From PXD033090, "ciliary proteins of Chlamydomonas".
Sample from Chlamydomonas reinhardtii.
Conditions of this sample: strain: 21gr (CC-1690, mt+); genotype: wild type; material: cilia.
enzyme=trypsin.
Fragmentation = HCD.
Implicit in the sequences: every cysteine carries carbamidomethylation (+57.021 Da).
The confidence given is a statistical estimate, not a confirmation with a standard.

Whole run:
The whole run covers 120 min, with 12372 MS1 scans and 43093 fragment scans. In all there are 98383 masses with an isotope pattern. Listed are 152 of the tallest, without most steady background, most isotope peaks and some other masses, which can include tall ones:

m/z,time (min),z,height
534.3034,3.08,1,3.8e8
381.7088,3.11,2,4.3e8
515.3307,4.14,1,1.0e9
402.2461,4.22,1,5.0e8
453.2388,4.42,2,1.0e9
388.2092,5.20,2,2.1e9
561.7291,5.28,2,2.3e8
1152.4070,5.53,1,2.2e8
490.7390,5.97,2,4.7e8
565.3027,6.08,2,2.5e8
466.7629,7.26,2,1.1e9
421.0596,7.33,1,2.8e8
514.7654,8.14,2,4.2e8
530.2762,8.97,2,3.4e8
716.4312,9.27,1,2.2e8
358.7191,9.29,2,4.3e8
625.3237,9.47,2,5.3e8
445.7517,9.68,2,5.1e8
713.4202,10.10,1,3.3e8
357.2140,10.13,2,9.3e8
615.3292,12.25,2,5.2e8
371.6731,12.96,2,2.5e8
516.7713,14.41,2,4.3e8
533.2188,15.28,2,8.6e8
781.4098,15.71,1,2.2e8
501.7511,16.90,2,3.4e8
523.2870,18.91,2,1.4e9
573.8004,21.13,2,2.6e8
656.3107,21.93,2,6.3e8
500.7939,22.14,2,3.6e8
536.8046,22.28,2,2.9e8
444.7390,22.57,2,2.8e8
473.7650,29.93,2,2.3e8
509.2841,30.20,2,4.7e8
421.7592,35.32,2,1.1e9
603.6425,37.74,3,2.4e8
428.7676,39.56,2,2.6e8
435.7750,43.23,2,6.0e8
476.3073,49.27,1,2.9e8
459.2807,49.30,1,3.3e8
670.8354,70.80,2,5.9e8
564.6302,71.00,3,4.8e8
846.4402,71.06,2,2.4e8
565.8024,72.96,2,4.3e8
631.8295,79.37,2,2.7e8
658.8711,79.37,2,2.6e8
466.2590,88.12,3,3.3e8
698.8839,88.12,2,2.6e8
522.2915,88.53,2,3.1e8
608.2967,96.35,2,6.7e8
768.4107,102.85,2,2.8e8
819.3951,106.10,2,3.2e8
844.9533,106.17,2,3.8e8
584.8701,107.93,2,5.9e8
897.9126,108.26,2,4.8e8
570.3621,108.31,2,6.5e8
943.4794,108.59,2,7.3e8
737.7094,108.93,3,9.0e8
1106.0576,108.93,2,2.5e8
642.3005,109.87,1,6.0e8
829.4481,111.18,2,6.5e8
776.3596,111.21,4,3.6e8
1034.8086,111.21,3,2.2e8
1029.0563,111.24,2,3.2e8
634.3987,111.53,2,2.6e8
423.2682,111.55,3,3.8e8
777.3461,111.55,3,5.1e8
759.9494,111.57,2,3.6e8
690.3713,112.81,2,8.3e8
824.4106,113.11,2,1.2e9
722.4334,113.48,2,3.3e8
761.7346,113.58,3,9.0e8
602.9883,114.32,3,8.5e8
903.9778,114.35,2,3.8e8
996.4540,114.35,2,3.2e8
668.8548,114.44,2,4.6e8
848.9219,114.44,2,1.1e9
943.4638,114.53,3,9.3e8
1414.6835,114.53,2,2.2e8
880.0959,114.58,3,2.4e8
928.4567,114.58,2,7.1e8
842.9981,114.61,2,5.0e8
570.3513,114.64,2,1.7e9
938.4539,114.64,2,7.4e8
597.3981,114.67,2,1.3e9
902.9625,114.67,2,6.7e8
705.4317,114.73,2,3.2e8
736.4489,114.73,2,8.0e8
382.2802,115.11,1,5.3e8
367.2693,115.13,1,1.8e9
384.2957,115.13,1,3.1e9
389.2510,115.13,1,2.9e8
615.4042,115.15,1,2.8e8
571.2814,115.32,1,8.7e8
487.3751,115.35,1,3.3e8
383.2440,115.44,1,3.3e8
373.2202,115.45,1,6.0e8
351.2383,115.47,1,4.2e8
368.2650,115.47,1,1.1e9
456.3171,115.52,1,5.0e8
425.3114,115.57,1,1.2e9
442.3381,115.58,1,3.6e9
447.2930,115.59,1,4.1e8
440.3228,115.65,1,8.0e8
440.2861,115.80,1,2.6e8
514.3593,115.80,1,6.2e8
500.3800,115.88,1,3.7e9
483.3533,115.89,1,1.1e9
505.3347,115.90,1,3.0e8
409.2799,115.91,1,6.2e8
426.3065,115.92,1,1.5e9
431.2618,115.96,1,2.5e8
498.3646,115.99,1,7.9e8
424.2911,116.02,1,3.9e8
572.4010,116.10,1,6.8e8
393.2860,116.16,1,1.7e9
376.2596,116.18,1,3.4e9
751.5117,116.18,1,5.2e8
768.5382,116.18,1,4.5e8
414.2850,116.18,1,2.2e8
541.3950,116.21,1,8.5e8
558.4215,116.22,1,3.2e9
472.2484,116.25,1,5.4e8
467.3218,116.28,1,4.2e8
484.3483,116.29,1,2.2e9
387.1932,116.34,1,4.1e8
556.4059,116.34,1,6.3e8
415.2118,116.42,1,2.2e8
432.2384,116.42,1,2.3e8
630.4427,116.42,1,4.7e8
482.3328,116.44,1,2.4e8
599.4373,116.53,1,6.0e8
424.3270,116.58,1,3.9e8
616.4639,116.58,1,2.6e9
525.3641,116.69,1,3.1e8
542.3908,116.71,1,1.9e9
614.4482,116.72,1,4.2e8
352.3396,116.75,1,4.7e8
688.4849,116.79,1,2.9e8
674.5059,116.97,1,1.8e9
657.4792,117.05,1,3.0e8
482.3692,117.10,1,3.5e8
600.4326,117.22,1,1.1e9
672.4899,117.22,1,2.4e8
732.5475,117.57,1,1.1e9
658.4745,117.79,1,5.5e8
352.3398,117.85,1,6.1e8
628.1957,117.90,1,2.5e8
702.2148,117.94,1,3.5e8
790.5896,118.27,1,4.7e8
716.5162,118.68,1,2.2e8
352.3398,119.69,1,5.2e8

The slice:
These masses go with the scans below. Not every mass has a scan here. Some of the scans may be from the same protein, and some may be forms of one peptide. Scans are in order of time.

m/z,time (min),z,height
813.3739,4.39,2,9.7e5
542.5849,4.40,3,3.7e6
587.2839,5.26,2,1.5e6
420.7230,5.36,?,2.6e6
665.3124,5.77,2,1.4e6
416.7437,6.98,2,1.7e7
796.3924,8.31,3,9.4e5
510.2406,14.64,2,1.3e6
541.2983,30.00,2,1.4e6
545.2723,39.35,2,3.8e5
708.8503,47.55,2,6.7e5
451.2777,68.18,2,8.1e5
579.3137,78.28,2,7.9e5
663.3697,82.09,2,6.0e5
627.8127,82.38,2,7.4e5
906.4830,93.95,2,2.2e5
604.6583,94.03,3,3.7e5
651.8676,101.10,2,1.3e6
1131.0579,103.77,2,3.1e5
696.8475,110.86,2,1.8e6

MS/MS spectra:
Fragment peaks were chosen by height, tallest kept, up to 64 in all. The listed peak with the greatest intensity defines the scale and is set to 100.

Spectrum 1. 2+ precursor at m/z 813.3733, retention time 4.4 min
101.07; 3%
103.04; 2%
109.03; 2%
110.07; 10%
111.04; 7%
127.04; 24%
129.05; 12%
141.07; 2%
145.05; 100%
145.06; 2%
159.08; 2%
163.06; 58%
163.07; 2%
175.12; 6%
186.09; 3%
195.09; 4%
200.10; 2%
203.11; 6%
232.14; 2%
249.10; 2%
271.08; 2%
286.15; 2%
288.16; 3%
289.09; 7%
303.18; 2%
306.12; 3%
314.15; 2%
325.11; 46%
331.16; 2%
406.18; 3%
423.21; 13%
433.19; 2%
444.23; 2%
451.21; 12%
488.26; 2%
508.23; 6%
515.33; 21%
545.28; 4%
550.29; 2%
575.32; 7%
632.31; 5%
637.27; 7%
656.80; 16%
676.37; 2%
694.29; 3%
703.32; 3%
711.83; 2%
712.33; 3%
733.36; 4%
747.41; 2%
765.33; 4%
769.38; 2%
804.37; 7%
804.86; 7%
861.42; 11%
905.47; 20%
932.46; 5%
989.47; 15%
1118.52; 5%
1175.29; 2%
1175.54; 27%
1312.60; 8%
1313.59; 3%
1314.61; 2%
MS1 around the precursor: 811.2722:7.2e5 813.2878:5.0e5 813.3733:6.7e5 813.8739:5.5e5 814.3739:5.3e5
Assignments:
y(1) 175.12
y(2) 232.14
y(3) 303.18
y(6) 488.26
y(7) 545.28
y(8) 632.31
y(9) 733.36
y(11) 861.42
y(12) 932.46
y(13) 989.47
y(14) 1118.52
y(15) 1175.54
y(16) 1312.60
y(16) 2+ 656.80
b(3) 186.09
b(4) 314.15
b(5) 451.21
b(6) 508.23
b(7) 637.27
b(8) 694.29
b(9) 765.33
y(3)-NH3 286.15
y(17)-H2O 2+ 711.83
b(5)-H2O 433.19
a(5) 423.21
precursor-H2O 2+ 804.37
precursor-NH3 2+ 804.86
int(AGA) 200.10
imm. Q 101.07
imm. H 110.07
y(17)-H2O 2+ 13C 712.33
Proposed sequence: GGAQHGEGAGATSGGGAAGR, probability 0.99
Protein: Uncharacterized protein (CHLRE_06g272350v5, A0A2K3DNE6)

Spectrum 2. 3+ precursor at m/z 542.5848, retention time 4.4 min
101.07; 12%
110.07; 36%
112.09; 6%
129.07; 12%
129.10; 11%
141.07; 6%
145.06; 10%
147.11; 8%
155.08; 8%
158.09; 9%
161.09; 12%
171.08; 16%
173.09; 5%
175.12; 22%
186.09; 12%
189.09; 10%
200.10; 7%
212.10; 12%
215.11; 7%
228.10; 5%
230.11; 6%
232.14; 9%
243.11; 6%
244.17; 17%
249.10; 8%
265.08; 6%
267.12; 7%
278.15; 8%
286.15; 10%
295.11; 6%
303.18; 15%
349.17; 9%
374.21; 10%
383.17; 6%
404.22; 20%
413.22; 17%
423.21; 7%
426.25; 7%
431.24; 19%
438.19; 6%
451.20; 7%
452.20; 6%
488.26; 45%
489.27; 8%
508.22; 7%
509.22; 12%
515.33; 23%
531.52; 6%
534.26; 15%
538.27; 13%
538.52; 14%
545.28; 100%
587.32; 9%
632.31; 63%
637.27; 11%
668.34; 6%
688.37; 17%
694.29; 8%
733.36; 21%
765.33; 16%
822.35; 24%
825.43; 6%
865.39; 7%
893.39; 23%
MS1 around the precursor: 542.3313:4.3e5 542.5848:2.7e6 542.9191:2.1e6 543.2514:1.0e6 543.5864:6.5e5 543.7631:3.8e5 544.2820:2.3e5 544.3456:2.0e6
Same neutral mass as scan 1, in a different charge state and at about the same time. The peaks in common include scan 1's b(9), y(1), y(2), y(3), y(6), y(7), y(8) and y(9).
Assignments:
y(1) 175.12
y(2) 232.14
y(3) 303.18
y(4) 374.21
y(5) 431.24
y(6) 488.26
y(7) 545.28
y(8) 632.31
y(9) 733.36
b(3) 186.09
b(5) 451.20
b(6) 508.22
b(7) 637.27
b(8) 694.29
b(9) 765.33
b(9) 2+ 383.17
b(10) 822.35
b(11) 893.39
y(2)-NH3 215.11
y(3)-NH3 286.15
b(11)-H2O 2+ 438.19
a(3) 158.09
a(5) 423.21
a(11) 865.39
int(GA) 129.07
int(SG) 145.06
int(AT-H2O) 155.08
int(TS-CO) 161.09
int(TS-H2O) 171.08
int(AT) 173.09
int(TS) 189.09
int(AQ) 200.10
int(GAT-H2O) 212.10
int(GAT) 230.11
int(GGGA) 243.11
imm. Q 101.07
imm. H 110.07
imm. R-NH3 112.09
Proposed sequence: GGAQHGEGAGATSGGGAAGR, probability 0.99
Protein: Uncharacterized protein (CHLRE_06g272350v5, A0A2K3DNE6)

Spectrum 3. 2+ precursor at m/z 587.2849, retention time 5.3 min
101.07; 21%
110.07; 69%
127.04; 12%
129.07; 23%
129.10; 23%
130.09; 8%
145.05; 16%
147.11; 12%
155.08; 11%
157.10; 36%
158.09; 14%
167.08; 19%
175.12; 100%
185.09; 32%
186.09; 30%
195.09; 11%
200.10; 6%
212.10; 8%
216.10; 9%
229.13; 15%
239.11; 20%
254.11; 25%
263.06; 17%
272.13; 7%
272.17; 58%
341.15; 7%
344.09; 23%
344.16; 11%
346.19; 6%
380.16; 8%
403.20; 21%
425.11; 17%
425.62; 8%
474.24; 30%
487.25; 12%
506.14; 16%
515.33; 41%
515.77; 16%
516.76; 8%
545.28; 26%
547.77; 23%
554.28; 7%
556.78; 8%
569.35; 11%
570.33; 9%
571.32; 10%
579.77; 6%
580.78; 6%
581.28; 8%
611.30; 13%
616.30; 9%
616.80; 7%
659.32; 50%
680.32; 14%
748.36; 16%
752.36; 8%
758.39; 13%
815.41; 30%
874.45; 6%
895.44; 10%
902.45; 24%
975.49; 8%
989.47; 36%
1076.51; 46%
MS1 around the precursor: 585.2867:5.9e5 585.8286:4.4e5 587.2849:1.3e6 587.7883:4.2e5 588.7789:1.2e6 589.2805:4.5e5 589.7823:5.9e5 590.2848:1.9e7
Assignments:
y(1) 175.12
y(4) 346.19
y(5) 403.20
y(6) 474.24
y(7) 545.28
y(8) 659.32
y(9) 758.39
y(10) 815.41
y(11) 902.45
y(12) 989.47
y(13) 1076.51
b(2) 185.09
y(1)-NH3 158.09
b(2)-H2O 167.08
b(3)-H2O 254.11
b(4)-H2O 341.15
a(2) 157.10
int(AG-CO) 101.07
int(AG) 129.07
int(NA) 186.09
int(AAG) 200.10
Proposed sequence: PSSSGVNAAGGGGR, probability 0.99
Protein: Uncharacterized protein (CHLRE_15g636600v5, A0A2K3CWI5)

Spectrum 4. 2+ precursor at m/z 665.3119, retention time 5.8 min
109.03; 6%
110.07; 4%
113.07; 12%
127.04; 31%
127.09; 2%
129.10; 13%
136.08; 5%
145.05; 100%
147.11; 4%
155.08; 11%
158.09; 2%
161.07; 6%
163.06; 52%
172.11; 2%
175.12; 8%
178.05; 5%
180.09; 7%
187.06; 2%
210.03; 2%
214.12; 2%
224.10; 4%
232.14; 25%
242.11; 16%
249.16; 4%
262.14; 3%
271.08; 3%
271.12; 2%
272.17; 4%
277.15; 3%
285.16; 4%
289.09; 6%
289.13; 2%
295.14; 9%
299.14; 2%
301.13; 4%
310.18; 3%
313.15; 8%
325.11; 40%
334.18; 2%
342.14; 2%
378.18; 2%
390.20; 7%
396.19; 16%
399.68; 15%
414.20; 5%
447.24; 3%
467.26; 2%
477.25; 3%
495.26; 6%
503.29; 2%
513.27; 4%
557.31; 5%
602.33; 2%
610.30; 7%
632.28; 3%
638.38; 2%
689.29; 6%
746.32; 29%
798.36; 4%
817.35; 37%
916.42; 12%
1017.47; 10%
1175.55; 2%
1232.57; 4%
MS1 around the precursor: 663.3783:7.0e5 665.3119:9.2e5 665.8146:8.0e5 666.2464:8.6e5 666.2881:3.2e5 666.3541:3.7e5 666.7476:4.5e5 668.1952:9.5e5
Assignments:
y(1) 175.12
y(2) 232.14
y(8) 632.28
y(9) 689.29
y(10) 746.32
y(11) 817.35
y(12) 916.42
y(13) 1017.47
y(15) 1175.55
b(2) 155.08
b(3) 242.11
b(4) 313.15
b(5) 414.20
b(6) 513.27
y(1)-NH3 158.09
b(3)-H2O 224.10
b(4)-H2O 295.14
b(5)-H2O 396.19
b(6)-H2O 495.26
a(2) 127.09
a(3) 214.12
a(4) 285.16
Proposed sequence: PGSATVAGGGGGGGDGR, probability 0.99
Protein: Uncharacterized protein (CHLRE_15g636600v5, A0A2K3CWI5)

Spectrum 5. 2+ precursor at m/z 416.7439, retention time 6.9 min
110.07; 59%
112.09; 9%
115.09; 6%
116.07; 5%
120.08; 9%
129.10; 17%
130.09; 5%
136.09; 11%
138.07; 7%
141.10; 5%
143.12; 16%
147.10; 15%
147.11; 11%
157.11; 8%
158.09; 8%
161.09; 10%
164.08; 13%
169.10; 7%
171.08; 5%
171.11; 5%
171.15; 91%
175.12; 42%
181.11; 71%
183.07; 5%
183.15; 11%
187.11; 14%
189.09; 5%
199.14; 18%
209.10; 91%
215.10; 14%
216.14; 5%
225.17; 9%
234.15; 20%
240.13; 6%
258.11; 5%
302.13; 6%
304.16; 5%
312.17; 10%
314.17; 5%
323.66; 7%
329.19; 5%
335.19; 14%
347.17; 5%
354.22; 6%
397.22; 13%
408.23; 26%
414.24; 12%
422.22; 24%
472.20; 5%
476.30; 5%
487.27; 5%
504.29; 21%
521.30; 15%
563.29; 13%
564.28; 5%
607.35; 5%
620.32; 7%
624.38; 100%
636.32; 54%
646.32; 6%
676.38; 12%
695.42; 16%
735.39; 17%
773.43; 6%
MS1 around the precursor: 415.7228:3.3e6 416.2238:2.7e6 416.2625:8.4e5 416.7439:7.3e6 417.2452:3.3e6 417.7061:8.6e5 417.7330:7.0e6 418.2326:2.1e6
Assignments:
y(1) 175.12
y(4) 414.24
y(6) 624.38
y(7) 695.42
b(2) 209.10
y(1)-H2O 157.11
y(1)-NH3 158.09
y(4)-NH3 397.22
y(6)-NH3 607.35
a(2) 181.11
precursor-NH3 2+ 408.23
int(AP-CO) 141.10
int(AP) 169.10
int(PAA) 240.13
imm. H 110.07
imm. R-NH3 112.09
Proposed sequence: HAPLPAAR, probability 0.90
Protein: Uncharacterized protein (CHLRE_15g636600v5, A0A2K3CWI5)

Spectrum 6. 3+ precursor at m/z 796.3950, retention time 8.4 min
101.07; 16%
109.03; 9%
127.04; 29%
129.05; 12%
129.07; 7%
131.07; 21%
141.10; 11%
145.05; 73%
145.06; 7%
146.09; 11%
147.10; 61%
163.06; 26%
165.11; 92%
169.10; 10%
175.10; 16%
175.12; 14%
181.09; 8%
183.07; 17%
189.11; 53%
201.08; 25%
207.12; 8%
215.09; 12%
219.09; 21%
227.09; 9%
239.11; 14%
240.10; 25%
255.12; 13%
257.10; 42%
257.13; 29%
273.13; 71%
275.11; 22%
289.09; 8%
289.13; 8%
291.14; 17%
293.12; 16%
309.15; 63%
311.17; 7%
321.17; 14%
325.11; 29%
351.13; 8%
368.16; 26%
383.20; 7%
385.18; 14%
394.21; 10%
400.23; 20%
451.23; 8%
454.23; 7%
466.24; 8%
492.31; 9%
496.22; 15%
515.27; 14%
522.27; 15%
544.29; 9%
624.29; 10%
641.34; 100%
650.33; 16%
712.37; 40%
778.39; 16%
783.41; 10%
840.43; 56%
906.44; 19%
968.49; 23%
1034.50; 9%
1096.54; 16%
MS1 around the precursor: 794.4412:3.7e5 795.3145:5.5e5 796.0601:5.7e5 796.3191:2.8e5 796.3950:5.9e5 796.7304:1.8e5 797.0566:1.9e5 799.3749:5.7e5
Assignments:
y(1) 175.12
y(3) 400.23
y(5) 544.29
y(6) 641.34
y(6) 2+ 321.17
y(7) 712.37
y(8) 783.41
y(9) 840.43
y(10) 968.49
y(11) 1096.54
b(2) 169.10
b(4) 394.21
b(5) 522.27
b(6) 650.33
b(7) 778.39
b(8) 906.44
b(9) 1034.50
y(3)-NH3 383.20
a(2) 141.10
int(QGA) 257.13
int(QQQ) 385.18
int(PPQQ) 451.23
imm. Q 101.07
Proposed sequence: APPQQQQQQQQQQGAAPGSPQR picked at isotope +1, probability 0.99
Protein: Uncharacterized protein (CHLRE_15g636600v5, A0A2K3CWI5)

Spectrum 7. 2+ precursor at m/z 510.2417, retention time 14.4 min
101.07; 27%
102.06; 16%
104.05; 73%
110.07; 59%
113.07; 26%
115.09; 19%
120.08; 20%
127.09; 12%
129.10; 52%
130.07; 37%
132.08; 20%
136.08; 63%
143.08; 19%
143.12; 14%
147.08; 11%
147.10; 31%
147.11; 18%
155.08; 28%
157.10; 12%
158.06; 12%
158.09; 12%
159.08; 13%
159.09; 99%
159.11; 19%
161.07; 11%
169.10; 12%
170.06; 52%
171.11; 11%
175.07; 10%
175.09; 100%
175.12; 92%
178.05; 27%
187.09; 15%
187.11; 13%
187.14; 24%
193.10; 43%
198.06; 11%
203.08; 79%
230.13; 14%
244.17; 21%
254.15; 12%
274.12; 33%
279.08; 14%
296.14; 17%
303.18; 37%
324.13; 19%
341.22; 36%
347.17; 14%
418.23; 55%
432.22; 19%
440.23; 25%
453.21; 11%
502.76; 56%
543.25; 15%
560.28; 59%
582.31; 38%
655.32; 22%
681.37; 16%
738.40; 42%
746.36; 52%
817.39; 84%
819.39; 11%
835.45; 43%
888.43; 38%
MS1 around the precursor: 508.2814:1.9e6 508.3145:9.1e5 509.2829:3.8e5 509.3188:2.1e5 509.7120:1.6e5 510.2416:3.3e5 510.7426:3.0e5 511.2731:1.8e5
Assignments:
y(1) 175.12
y(2) 303.18
y(3) 432.22
y(4) 560.28
y(5) 746.36
y(6) 817.39
y(7) 888.43
b(2) 203.08
b(3) 274.12
y(1)-NH3 158.09
y(4)-NH3 543.25
a(2) 175.09
imm. Q 101.07
imm. E 102.06
imm. M 104.05
imm. W 159.09
Proposed sequence: MAAWQEQR, probability 0.99
Protein: Uncharacterized protein (CHLRE_06g272350v5, A0A2K3DNE6)

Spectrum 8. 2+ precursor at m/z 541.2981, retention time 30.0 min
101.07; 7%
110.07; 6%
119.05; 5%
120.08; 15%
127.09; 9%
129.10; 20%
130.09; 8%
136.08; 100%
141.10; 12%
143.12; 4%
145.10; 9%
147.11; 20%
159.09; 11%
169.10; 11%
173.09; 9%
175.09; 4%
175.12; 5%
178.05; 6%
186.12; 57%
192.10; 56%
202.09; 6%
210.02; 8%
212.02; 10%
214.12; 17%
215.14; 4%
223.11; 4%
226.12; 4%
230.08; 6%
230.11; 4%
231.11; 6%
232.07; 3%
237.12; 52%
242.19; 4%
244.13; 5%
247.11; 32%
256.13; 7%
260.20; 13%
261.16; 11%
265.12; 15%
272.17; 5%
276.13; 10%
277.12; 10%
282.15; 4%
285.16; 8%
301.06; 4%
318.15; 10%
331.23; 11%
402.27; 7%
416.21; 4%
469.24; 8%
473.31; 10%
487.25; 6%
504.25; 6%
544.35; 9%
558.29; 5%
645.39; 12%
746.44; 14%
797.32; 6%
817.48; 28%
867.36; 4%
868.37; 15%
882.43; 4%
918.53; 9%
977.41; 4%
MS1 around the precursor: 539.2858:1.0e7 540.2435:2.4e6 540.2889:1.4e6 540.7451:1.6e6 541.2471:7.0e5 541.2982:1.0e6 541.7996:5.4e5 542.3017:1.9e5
Assignments:
y(1) 147.11
y(2) 260.20
y(3) 331.23
y(4) 402.27
y(5) 473.31
y(6) 544.35
y(7) 645.39
y(8) 746.44
y(9) 817.48
y(10) 918.53
b(2) 265.12
y(1)-H2O 129.10
y(1)-NH3 130.09
y(2)-H2O 242.19
b(2)-H2O 247.11
b(3)-H2O 318.15
a(2) 237.12
int(TA-CO) 145.10
int(TA) 173.09
int(AAA) 214.12
int(TAA-H2O) 226.12
int(TAA) 244.13
int(AAAA) 285.16
imm. Y 136.08
Proposed sequence: YTATTAAAALK, probability 0.99
Protein: Uncharacterized protein (CHLRE_15g636600v5, A0A2K3CWI5)

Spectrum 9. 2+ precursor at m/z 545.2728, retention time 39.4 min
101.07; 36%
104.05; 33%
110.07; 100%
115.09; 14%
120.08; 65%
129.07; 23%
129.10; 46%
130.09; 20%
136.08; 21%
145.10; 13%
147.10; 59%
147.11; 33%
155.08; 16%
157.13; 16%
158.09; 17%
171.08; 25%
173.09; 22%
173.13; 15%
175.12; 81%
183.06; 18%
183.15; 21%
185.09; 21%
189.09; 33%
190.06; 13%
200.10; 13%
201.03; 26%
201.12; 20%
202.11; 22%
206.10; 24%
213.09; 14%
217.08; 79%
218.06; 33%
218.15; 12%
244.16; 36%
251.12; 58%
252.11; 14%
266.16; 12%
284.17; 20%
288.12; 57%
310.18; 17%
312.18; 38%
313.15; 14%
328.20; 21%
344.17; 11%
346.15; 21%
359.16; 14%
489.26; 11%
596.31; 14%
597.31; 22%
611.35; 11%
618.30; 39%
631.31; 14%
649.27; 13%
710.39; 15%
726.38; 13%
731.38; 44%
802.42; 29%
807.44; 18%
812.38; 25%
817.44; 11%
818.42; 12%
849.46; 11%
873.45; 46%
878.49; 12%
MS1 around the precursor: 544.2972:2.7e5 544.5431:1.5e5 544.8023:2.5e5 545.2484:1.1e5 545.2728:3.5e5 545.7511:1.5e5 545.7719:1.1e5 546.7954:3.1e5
Assignments:
y(1) 175.12
y(3) 489.26
y(4) 618.30
y(5) 731.38
y(6) 802.42
y(7) 873.45
b(2) 217.08
b(3) 288.12
b(4) 359.16
y(1)-NH3 158.09
y(2)-NH3 344.17
a(2) 189.09
imm. Q 101.07
Proposed sequence: TDAAIEQWR, probability 0.99
Protein: Uncharacterized protein (CHLRE_15g636600v5, A0A2K3CWI5)

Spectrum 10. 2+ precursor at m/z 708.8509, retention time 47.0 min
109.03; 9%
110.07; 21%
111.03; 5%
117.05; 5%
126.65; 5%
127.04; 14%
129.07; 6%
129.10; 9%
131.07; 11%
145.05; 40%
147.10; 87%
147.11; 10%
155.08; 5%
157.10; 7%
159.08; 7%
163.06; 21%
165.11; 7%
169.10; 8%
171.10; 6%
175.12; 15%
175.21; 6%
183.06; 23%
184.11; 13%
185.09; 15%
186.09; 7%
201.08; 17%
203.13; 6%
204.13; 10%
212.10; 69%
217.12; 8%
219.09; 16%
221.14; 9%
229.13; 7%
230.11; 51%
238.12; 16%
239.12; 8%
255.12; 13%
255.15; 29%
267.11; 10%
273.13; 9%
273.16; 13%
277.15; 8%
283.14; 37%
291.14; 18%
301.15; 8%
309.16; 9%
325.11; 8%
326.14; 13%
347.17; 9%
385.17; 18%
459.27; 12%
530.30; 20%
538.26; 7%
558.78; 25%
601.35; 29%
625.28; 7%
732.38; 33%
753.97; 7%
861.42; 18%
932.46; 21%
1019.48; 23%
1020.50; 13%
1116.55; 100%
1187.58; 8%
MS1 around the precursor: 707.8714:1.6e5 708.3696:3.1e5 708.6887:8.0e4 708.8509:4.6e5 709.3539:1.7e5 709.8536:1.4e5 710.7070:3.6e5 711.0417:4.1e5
Assignments:
y(1) 175.12
y(5) 459.27
y(6) 530.30
y(7) 601.35
y(8) 732.38
y(9) 861.42
y(10) 932.46
y(11) 1019.48
y(12) 1116.55
y(12) 2+ 558.78
y(13) 1187.58
b(2) 129.07
b(3) 230.11
b(4) 301.15
y(2)-NH3 229.13
b(3)-H2O 212.10
b(4)-H2O 283.14
b(7)-H2O 538.26
a(4) 273.16
int(PS-CO) 157.10
int(GT) 159.08
int(AP) 169.10
int(PS) 185.09
int(PSAE) 385.17
Proposed sequence: AGTAPSAEMAAAAAAR, probability 0.99
Protein: Uncharacterized protein (CHLRE_15g636600v5, A0A2K3CWI5)

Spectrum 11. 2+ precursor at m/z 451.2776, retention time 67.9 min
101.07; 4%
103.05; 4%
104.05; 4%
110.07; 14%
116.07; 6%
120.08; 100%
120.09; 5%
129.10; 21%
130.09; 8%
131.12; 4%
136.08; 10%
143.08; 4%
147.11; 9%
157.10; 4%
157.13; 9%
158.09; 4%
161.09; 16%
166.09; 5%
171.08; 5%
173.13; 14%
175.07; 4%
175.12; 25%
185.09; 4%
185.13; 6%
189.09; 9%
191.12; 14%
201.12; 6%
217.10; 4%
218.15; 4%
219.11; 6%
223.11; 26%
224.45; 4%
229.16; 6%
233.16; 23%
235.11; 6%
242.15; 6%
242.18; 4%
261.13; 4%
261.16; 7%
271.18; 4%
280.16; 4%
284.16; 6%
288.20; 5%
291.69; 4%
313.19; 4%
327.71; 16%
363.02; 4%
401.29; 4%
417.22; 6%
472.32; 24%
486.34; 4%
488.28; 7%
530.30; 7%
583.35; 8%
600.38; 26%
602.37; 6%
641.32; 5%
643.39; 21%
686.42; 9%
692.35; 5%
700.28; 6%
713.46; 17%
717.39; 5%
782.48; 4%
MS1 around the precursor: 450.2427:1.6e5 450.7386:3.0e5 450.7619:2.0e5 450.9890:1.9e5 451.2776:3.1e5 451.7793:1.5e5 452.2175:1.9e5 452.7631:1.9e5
Assignments:
y(1) 175.12
y(2) 288.20
y(3) 401.29
y(4) 472.32
y(5) 600.38
y(6) 713.46
b(2) 189.09
y(1)-NH3 158.09
y(2)-NH3 271.18
y(5)-NH3 583.35
y(7)-H2O 782.48
b(2)-H2O 171.08
b(3)-H2O 284.16
a(2) 161.09
int(LQA) 313.19
imm. Q 101.07
Proposed sequence: TSLQAILR, probability 0.99
Protein: Uncharacterized protein (CHLRE_06g272350v5, A0A2K3DNE6)

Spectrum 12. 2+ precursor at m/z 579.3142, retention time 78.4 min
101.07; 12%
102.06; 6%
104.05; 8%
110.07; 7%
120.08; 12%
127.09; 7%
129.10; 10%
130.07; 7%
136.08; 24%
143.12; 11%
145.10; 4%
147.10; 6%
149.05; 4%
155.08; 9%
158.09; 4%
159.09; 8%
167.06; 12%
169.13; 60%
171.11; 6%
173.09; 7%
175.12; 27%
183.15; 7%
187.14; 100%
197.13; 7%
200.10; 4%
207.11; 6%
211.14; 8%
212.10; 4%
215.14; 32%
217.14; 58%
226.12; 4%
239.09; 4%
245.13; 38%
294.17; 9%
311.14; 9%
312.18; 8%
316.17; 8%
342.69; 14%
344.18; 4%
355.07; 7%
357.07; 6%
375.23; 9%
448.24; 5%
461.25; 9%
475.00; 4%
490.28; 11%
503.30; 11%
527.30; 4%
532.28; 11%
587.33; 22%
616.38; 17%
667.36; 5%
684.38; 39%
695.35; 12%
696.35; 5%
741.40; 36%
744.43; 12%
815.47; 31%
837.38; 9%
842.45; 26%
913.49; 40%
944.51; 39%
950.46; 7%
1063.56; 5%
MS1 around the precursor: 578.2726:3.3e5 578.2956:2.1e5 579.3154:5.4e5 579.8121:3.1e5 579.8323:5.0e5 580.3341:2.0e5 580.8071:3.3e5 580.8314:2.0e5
Assignments:
y(1) 175.12
y(4) 490.28
y(5) 587.33
y(5) 2+ 294.17
y(6) 684.38
y(6) 2+ 342.69
y(7) 741.40
y(8) 842.45
y(9) 913.49
b(2) 245.13
b(3) 316.17
y(1)-NH3 158.09
y(6)-NH3 667.36
y(9)-H2O 2+ 448.24
a(2) 217.14
imm. M 104.05
imm. F 120.08
Proposed sequence: LMATGPPPFAR, probability 0.99
Protein: Uncharacterized protein (CHLRE_15g636600v5, A0A2K3CWI5)
Probable second peptide in the scan: TLEAQLQSLR/2 at m/z 579.83, with b(2) 215.14, b(3) 344.18, y(3) 375.23, y(4) 503.30, y(5) 616.38, y(6) 744.43, y(7) 815.47, y(8) 944.51

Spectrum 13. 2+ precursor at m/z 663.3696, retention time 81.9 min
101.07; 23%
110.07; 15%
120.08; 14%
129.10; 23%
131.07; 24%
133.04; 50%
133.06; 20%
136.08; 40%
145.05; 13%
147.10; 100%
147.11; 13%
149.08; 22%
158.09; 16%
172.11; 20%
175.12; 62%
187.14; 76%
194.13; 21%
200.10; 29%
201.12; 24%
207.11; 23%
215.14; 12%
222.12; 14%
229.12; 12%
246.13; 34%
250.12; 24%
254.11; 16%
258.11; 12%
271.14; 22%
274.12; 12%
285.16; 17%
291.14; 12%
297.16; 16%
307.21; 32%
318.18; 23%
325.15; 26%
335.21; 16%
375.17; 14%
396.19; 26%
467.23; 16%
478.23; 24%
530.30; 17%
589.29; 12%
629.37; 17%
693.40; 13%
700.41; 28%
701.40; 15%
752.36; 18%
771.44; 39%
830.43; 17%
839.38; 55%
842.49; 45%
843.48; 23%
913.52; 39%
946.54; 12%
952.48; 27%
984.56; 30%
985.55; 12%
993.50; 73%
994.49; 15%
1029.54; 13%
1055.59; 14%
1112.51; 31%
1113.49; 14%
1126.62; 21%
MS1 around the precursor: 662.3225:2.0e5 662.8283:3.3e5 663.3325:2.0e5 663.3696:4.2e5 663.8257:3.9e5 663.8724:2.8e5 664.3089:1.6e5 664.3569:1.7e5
Assignments:
y(1) 175.12
y(6) 530.30
y(7) 629.37
y(8) 700.41
y(9) 771.44
y(10) 842.49
y(11) 913.52
y(12) 984.56
y(13) 1055.59
b(2) 200.10
b(3) 271.14
y(1)-NH3 158.09
b(3)-NH3 254.11
b(4)-NH3 325.15
b(5)-NH3 396.19
b(6)-NH3 467.23
a(1) 101.07
a(2) 172.11
int(AAAA) 285.16
Proposed sequence: QAAAAAAAAVAAAAAR, probability 0.99
Protein: Uncharacterized protein (CHLRE_15g636600v5, A0A2K3CWI5)

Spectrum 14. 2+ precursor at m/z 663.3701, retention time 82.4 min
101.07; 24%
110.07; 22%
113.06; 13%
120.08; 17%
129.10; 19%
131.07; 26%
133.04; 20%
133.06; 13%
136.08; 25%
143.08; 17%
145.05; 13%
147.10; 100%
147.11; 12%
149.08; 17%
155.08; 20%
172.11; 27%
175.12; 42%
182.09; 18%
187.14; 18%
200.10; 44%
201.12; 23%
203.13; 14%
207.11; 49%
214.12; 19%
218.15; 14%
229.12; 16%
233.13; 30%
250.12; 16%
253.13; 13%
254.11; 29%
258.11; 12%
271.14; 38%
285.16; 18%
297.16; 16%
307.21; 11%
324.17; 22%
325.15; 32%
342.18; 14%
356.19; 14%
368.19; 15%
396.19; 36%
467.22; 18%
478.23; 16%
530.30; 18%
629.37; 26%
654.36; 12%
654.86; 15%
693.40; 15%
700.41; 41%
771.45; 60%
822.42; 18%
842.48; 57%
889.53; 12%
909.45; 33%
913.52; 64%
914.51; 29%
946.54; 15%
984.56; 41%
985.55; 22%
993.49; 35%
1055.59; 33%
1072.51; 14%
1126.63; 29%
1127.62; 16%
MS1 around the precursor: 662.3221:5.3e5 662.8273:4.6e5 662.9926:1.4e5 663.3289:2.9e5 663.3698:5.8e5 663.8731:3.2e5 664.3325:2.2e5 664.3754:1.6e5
The same precursor as scan 13. Recurring here: scan 13's y(6), y(7), y(8), y(9), y(10), y(11), y(12) and y(13).
Assignments:
y(1) 175.12
y(6) 530.30
y(7) 629.37
y(8) 700.41
y(9) 771.45
y(10) 842.48
y(11) 913.52
y(12) 984.56
y(13) 1055.59
y(14) 1126.63
b(2) 200.10
b(3) 271.14
b(4) 342.18
b(2)-H2O 182.09
b(3)-H2O 253.13
b(3)-NH3 254.11
b(4)-H2O 324.17
b(4)-NH3 325.15
b(5)-NH3 396.19
b(6)-NH3 467.22
a(1) 101.07
a(2) 172.11
precursor-H2O 2+ 654.36
int(AA) 143.08
int(AAA) 214.12
int(AAAA) 285.16
precursor-H2O 2+ 13C 654.86
Proposed sequence: QAAAAAAAAVAAAAAR, probability 0.99
Protein: Uncharacterized protein (CHLRE_15g636600v5, A0A2K3CWI5)

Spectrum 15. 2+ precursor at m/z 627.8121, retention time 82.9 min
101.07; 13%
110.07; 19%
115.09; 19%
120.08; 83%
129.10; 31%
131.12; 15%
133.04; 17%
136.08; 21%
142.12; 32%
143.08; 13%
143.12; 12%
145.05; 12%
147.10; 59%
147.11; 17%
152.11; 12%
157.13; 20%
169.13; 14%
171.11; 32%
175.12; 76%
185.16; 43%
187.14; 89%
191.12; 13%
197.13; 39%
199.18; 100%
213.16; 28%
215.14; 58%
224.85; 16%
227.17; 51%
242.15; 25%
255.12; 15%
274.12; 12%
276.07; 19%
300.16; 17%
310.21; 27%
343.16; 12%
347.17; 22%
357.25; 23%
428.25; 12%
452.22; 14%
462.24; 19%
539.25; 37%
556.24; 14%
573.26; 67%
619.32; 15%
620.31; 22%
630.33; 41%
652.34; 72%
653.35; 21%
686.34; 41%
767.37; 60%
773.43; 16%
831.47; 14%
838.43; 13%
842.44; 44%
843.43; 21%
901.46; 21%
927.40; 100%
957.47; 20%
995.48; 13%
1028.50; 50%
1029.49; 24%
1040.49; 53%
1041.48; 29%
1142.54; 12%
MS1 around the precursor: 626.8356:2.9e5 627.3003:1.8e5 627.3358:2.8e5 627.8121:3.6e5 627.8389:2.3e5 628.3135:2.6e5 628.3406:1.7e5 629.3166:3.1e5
Assignments:
y(1) 175.12
y(3) 452.22
y(4) 539.25
y(5) 652.34
y(6) 767.37
y(7) 927.40
y(8) 1040.49
b(2) 215.14
b(2)-H2O 197.13
b(3)-H2O 310.21
a(2) 187.14
imm. C(cam) 133.04
imm. Y 136.08
Proposed sequence: LTICDLSYNR, probability 0.99
Protein: Uncharacterized protein (CHLRE_15g636600v5, A0A2K3CWI5)

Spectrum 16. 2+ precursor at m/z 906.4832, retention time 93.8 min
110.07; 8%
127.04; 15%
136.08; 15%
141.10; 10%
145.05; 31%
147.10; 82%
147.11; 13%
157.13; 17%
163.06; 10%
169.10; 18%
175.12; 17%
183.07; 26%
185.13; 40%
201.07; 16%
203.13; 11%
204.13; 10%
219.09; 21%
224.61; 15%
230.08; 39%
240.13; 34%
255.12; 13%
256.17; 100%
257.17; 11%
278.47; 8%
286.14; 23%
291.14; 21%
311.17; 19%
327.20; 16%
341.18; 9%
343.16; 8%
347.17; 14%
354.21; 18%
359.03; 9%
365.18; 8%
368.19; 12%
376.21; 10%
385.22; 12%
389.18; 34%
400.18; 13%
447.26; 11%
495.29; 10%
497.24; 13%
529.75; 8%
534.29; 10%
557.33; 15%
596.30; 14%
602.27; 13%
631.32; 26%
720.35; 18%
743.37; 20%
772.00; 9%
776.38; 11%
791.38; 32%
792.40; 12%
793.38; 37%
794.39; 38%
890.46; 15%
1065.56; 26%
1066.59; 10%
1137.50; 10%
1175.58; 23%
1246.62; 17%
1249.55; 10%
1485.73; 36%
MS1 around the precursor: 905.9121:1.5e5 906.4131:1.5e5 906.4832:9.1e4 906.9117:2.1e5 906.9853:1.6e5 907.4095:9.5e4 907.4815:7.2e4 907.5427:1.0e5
Assignments:
y(1) 147.11
y(2) 204.13
y(4) 376.21
y(6) 534.29
y(8) 720.35
y(9) 791.38
y(10) 890.46
y(13) 1175.58
y(14) 1246.62
y(17) 1485.73
y(17) 2+ 743.37
b(2) 185.13
b(3) 256.17
b(4) 327.20
b(6) 495.29
a(2) 157.13
int(AAP) 240.13
int(GEV) 286.14
int(AAPA) 311.17
int(PAAAG) 368.19
int(PAAAGE) 497.24
Proposed sequence: ALAAPAAAGEVVAGEASTAGK, probability 0.98
Protein: Uncharacterized protein (CHLRE_15g636600v5, A0A2K3CWI5)

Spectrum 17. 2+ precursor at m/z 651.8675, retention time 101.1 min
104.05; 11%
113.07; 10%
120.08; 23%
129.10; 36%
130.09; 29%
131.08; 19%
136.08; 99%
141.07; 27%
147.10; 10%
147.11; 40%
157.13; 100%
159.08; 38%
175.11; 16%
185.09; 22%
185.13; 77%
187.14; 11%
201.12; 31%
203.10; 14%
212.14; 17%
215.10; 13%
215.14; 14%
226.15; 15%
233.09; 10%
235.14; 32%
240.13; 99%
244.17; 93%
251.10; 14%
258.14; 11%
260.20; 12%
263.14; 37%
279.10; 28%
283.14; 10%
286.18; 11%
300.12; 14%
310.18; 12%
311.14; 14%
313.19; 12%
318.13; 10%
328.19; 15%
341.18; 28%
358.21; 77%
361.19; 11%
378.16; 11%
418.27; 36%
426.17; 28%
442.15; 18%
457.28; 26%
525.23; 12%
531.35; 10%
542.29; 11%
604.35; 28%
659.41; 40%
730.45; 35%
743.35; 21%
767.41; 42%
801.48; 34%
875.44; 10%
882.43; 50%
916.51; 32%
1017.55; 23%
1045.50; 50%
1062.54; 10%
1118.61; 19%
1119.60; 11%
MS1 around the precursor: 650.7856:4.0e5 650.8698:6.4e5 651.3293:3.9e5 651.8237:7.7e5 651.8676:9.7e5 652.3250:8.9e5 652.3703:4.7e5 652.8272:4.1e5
Assignments:
y(1) 147.11
y(2) 260.20
y(4) 418.27
y(5) 531.35
y(7) 659.41
y(8) 730.45
y(9) 801.48
y(10) 916.51
y(11) 1017.55
y(12) 1118.61
b(2) 185.13
b(3) 286.18
y(1)-H2O 129.10
y(1)-NH3 130.09
a(2) 157.13
int(TTD-H2O) 300.12
int(AGAI) 313.19
int(TTD) 318.13
Proposed sequence: ALTTDAAGAISALK, probability 0.99
Protein: Uncharacterized protein (CHLRE_15g636600v5, A0A2K3CWI5)
Probable second peptide in the scan: GTVYDYFVNPK/2 at m/z 651.82, with b(2) 159.08, y(2) 244.17, b(3) 258.14, y(3) 358.21, y(4) 457.28, y(5) 604.35, y(6) 767.41, y(7) 882.43, y(8) 1045.50

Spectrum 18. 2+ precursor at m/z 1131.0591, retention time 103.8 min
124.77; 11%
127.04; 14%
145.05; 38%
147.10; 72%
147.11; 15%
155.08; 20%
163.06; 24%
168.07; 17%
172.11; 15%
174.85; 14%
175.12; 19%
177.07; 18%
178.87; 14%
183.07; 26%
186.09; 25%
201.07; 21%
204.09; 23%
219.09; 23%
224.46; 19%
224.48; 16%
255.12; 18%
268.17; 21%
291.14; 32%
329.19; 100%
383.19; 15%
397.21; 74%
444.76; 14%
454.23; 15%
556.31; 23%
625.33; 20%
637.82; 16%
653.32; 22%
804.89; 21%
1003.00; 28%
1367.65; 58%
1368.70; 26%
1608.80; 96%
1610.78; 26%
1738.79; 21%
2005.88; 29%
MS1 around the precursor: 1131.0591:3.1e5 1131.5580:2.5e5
Assignments:
y(1) 175.12
y(3) 329.19
y(6) 556.31
y(18) 1608.80
y(18) 2+ 804.89
y(22) 2+ 1003.00
b(3) 186.09
b(8) 653.32
a(8) 625.33
int(PGL) 268.17
int(PGLE) 397.21
Proposed sequence: GGAAPGLEPGSPAGSGQWGAAGVPGR, probability 0.90
Protein: Uncharacterized protein (CHLRE_15g636600v5, A0A2K3CWI5)

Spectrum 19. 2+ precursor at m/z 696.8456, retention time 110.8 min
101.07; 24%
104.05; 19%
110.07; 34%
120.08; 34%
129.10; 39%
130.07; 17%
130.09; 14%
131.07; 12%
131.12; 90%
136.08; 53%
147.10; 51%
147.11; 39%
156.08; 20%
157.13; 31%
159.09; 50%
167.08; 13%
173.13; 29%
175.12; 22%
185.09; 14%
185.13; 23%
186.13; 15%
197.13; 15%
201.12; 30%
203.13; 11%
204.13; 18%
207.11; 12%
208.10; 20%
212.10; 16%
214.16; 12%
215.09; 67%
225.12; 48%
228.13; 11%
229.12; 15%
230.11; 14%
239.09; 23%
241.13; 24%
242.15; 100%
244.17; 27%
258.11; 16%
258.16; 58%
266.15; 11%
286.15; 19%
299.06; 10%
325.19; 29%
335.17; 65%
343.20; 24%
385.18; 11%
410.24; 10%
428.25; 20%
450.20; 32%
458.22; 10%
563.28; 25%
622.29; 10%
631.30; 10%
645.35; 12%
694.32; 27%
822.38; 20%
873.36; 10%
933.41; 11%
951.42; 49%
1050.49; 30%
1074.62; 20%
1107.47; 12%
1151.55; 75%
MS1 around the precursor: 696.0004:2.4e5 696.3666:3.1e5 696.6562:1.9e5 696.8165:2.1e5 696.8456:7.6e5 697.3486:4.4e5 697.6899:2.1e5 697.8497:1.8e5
Assignments:
y(1) 147.11
y(3) 335.17
y(4) 450.20
y(5) 563.28
y(6) 694.32
y(7) 822.38
y(8) 951.42
y(9) 1050.49
y(10) 1151.55
b(2) 242.15
b(3) 343.20
y(1)-H2O 129.10
y(1)-NH3 130.09
y(8)-H2O 933.41
y(11)-H2O 2+ 631.30
b(2)-NH3 225.12
b(3)-H2O 325.19
a(2) 214.16
int(QTVE) 458.22
imm. Q 101.07
imm. M 104.05
Proposed sequence: IQTVEQMLDGMK, probability 0.99
Protein: Uncharacterized protein (CHLRE_15g636600v5, A0A2K3CWI5)

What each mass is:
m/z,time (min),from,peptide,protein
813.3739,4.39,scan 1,GGAQHGEGAGATSGGGAAGR,Uncharacterized protein (A0A2K3DNE6)
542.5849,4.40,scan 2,GGAQHGEGAGATSGGGAAGR,Uncharacterized protein (A0A2K3DNE6)
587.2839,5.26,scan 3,PSSSGVNAAGGGGR,Uncharacterized protein (A0A2K3CWI5)
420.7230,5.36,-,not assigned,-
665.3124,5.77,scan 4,PGSATVAGGGGGGGDGR,Uncharacterized protein (A0A2K3CWI5)
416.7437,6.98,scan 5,HAPLPAAR,Uncharacterized protein (A0A2K3CWI5)
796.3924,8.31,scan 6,APPQQQQQQQQQQGAAPGSPQR picked at isotope +1,Uncharacterized protein (A0A2K3CWI5)
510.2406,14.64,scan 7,MAAWQEQR,Uncharacterized protein (A0A2K3DNE6)
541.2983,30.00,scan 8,YTATTAAAALK,Uncharacterized protein (A0A2K3CWI5)
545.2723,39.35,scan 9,TDAAIEQWR,Uncharacterized protein (A0A2K3CWI5)
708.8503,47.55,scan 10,AGTAPSAEMAAAAAAR,Uncharacterized protein (A0A2K3CWI5)
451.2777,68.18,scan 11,TSLQAILR,Uncharacterized protein (A0A2K3DNE6)
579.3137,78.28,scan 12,LMATGPPPFAR,Uncharacterized protein (A0A2K3CWI5)
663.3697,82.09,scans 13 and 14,QAAAAAAAAVAAAAAR,Uncharacterized protein (A0A2K3CWI5)
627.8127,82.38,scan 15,LTICDLSYNR,Uncharacterized protein (A0A2K3CWI5)
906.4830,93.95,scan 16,ALAAPAAAGEVVAGEASTAGK,Uncharacterized protein (A0A2K3CWI5)
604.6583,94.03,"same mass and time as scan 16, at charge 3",ALAAPAAAGEVVAGEASTAGK,Uncharacterized protein (A0A2K3CWI5)
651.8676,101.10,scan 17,ALTTDAAGAISALK,Uncharacterized protein (A0A2K3CWI5)
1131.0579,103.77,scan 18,GGAAPGLEPGSPAGSGQWGAAGVPGR,Uncharacterized protein (A0A2K3CWI5)
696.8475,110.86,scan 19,IQTVEQMLDGMK,Uncharacterized protein (A0A2K3CWI5)

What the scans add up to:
- Scans 1, 2, 7 and 11: 3 peptides of Uncharacterized protein (CHLRE_06g272350v5, A0A2K3DNE6). These scans cover residues 491-498, 676-683 and 746-765 of its 765 residues.
- Scans 3, 4, 5, 6, 8, 9, 10, 12, 13, 14, 15, 16, 17, 18 and 19: 14 peptides of Uncharacterized protein (CHLRE_15g636600v5, A0A2K3CWI5). These scans cover residues 165-185, 321-337, 353-366, 419-442, 637-652, 788-813, 874-884, 1330-1339, 2168-2176, 2290-2303, 2323-2333, 2372-2383 and 2590-2611 of its 2652 residues.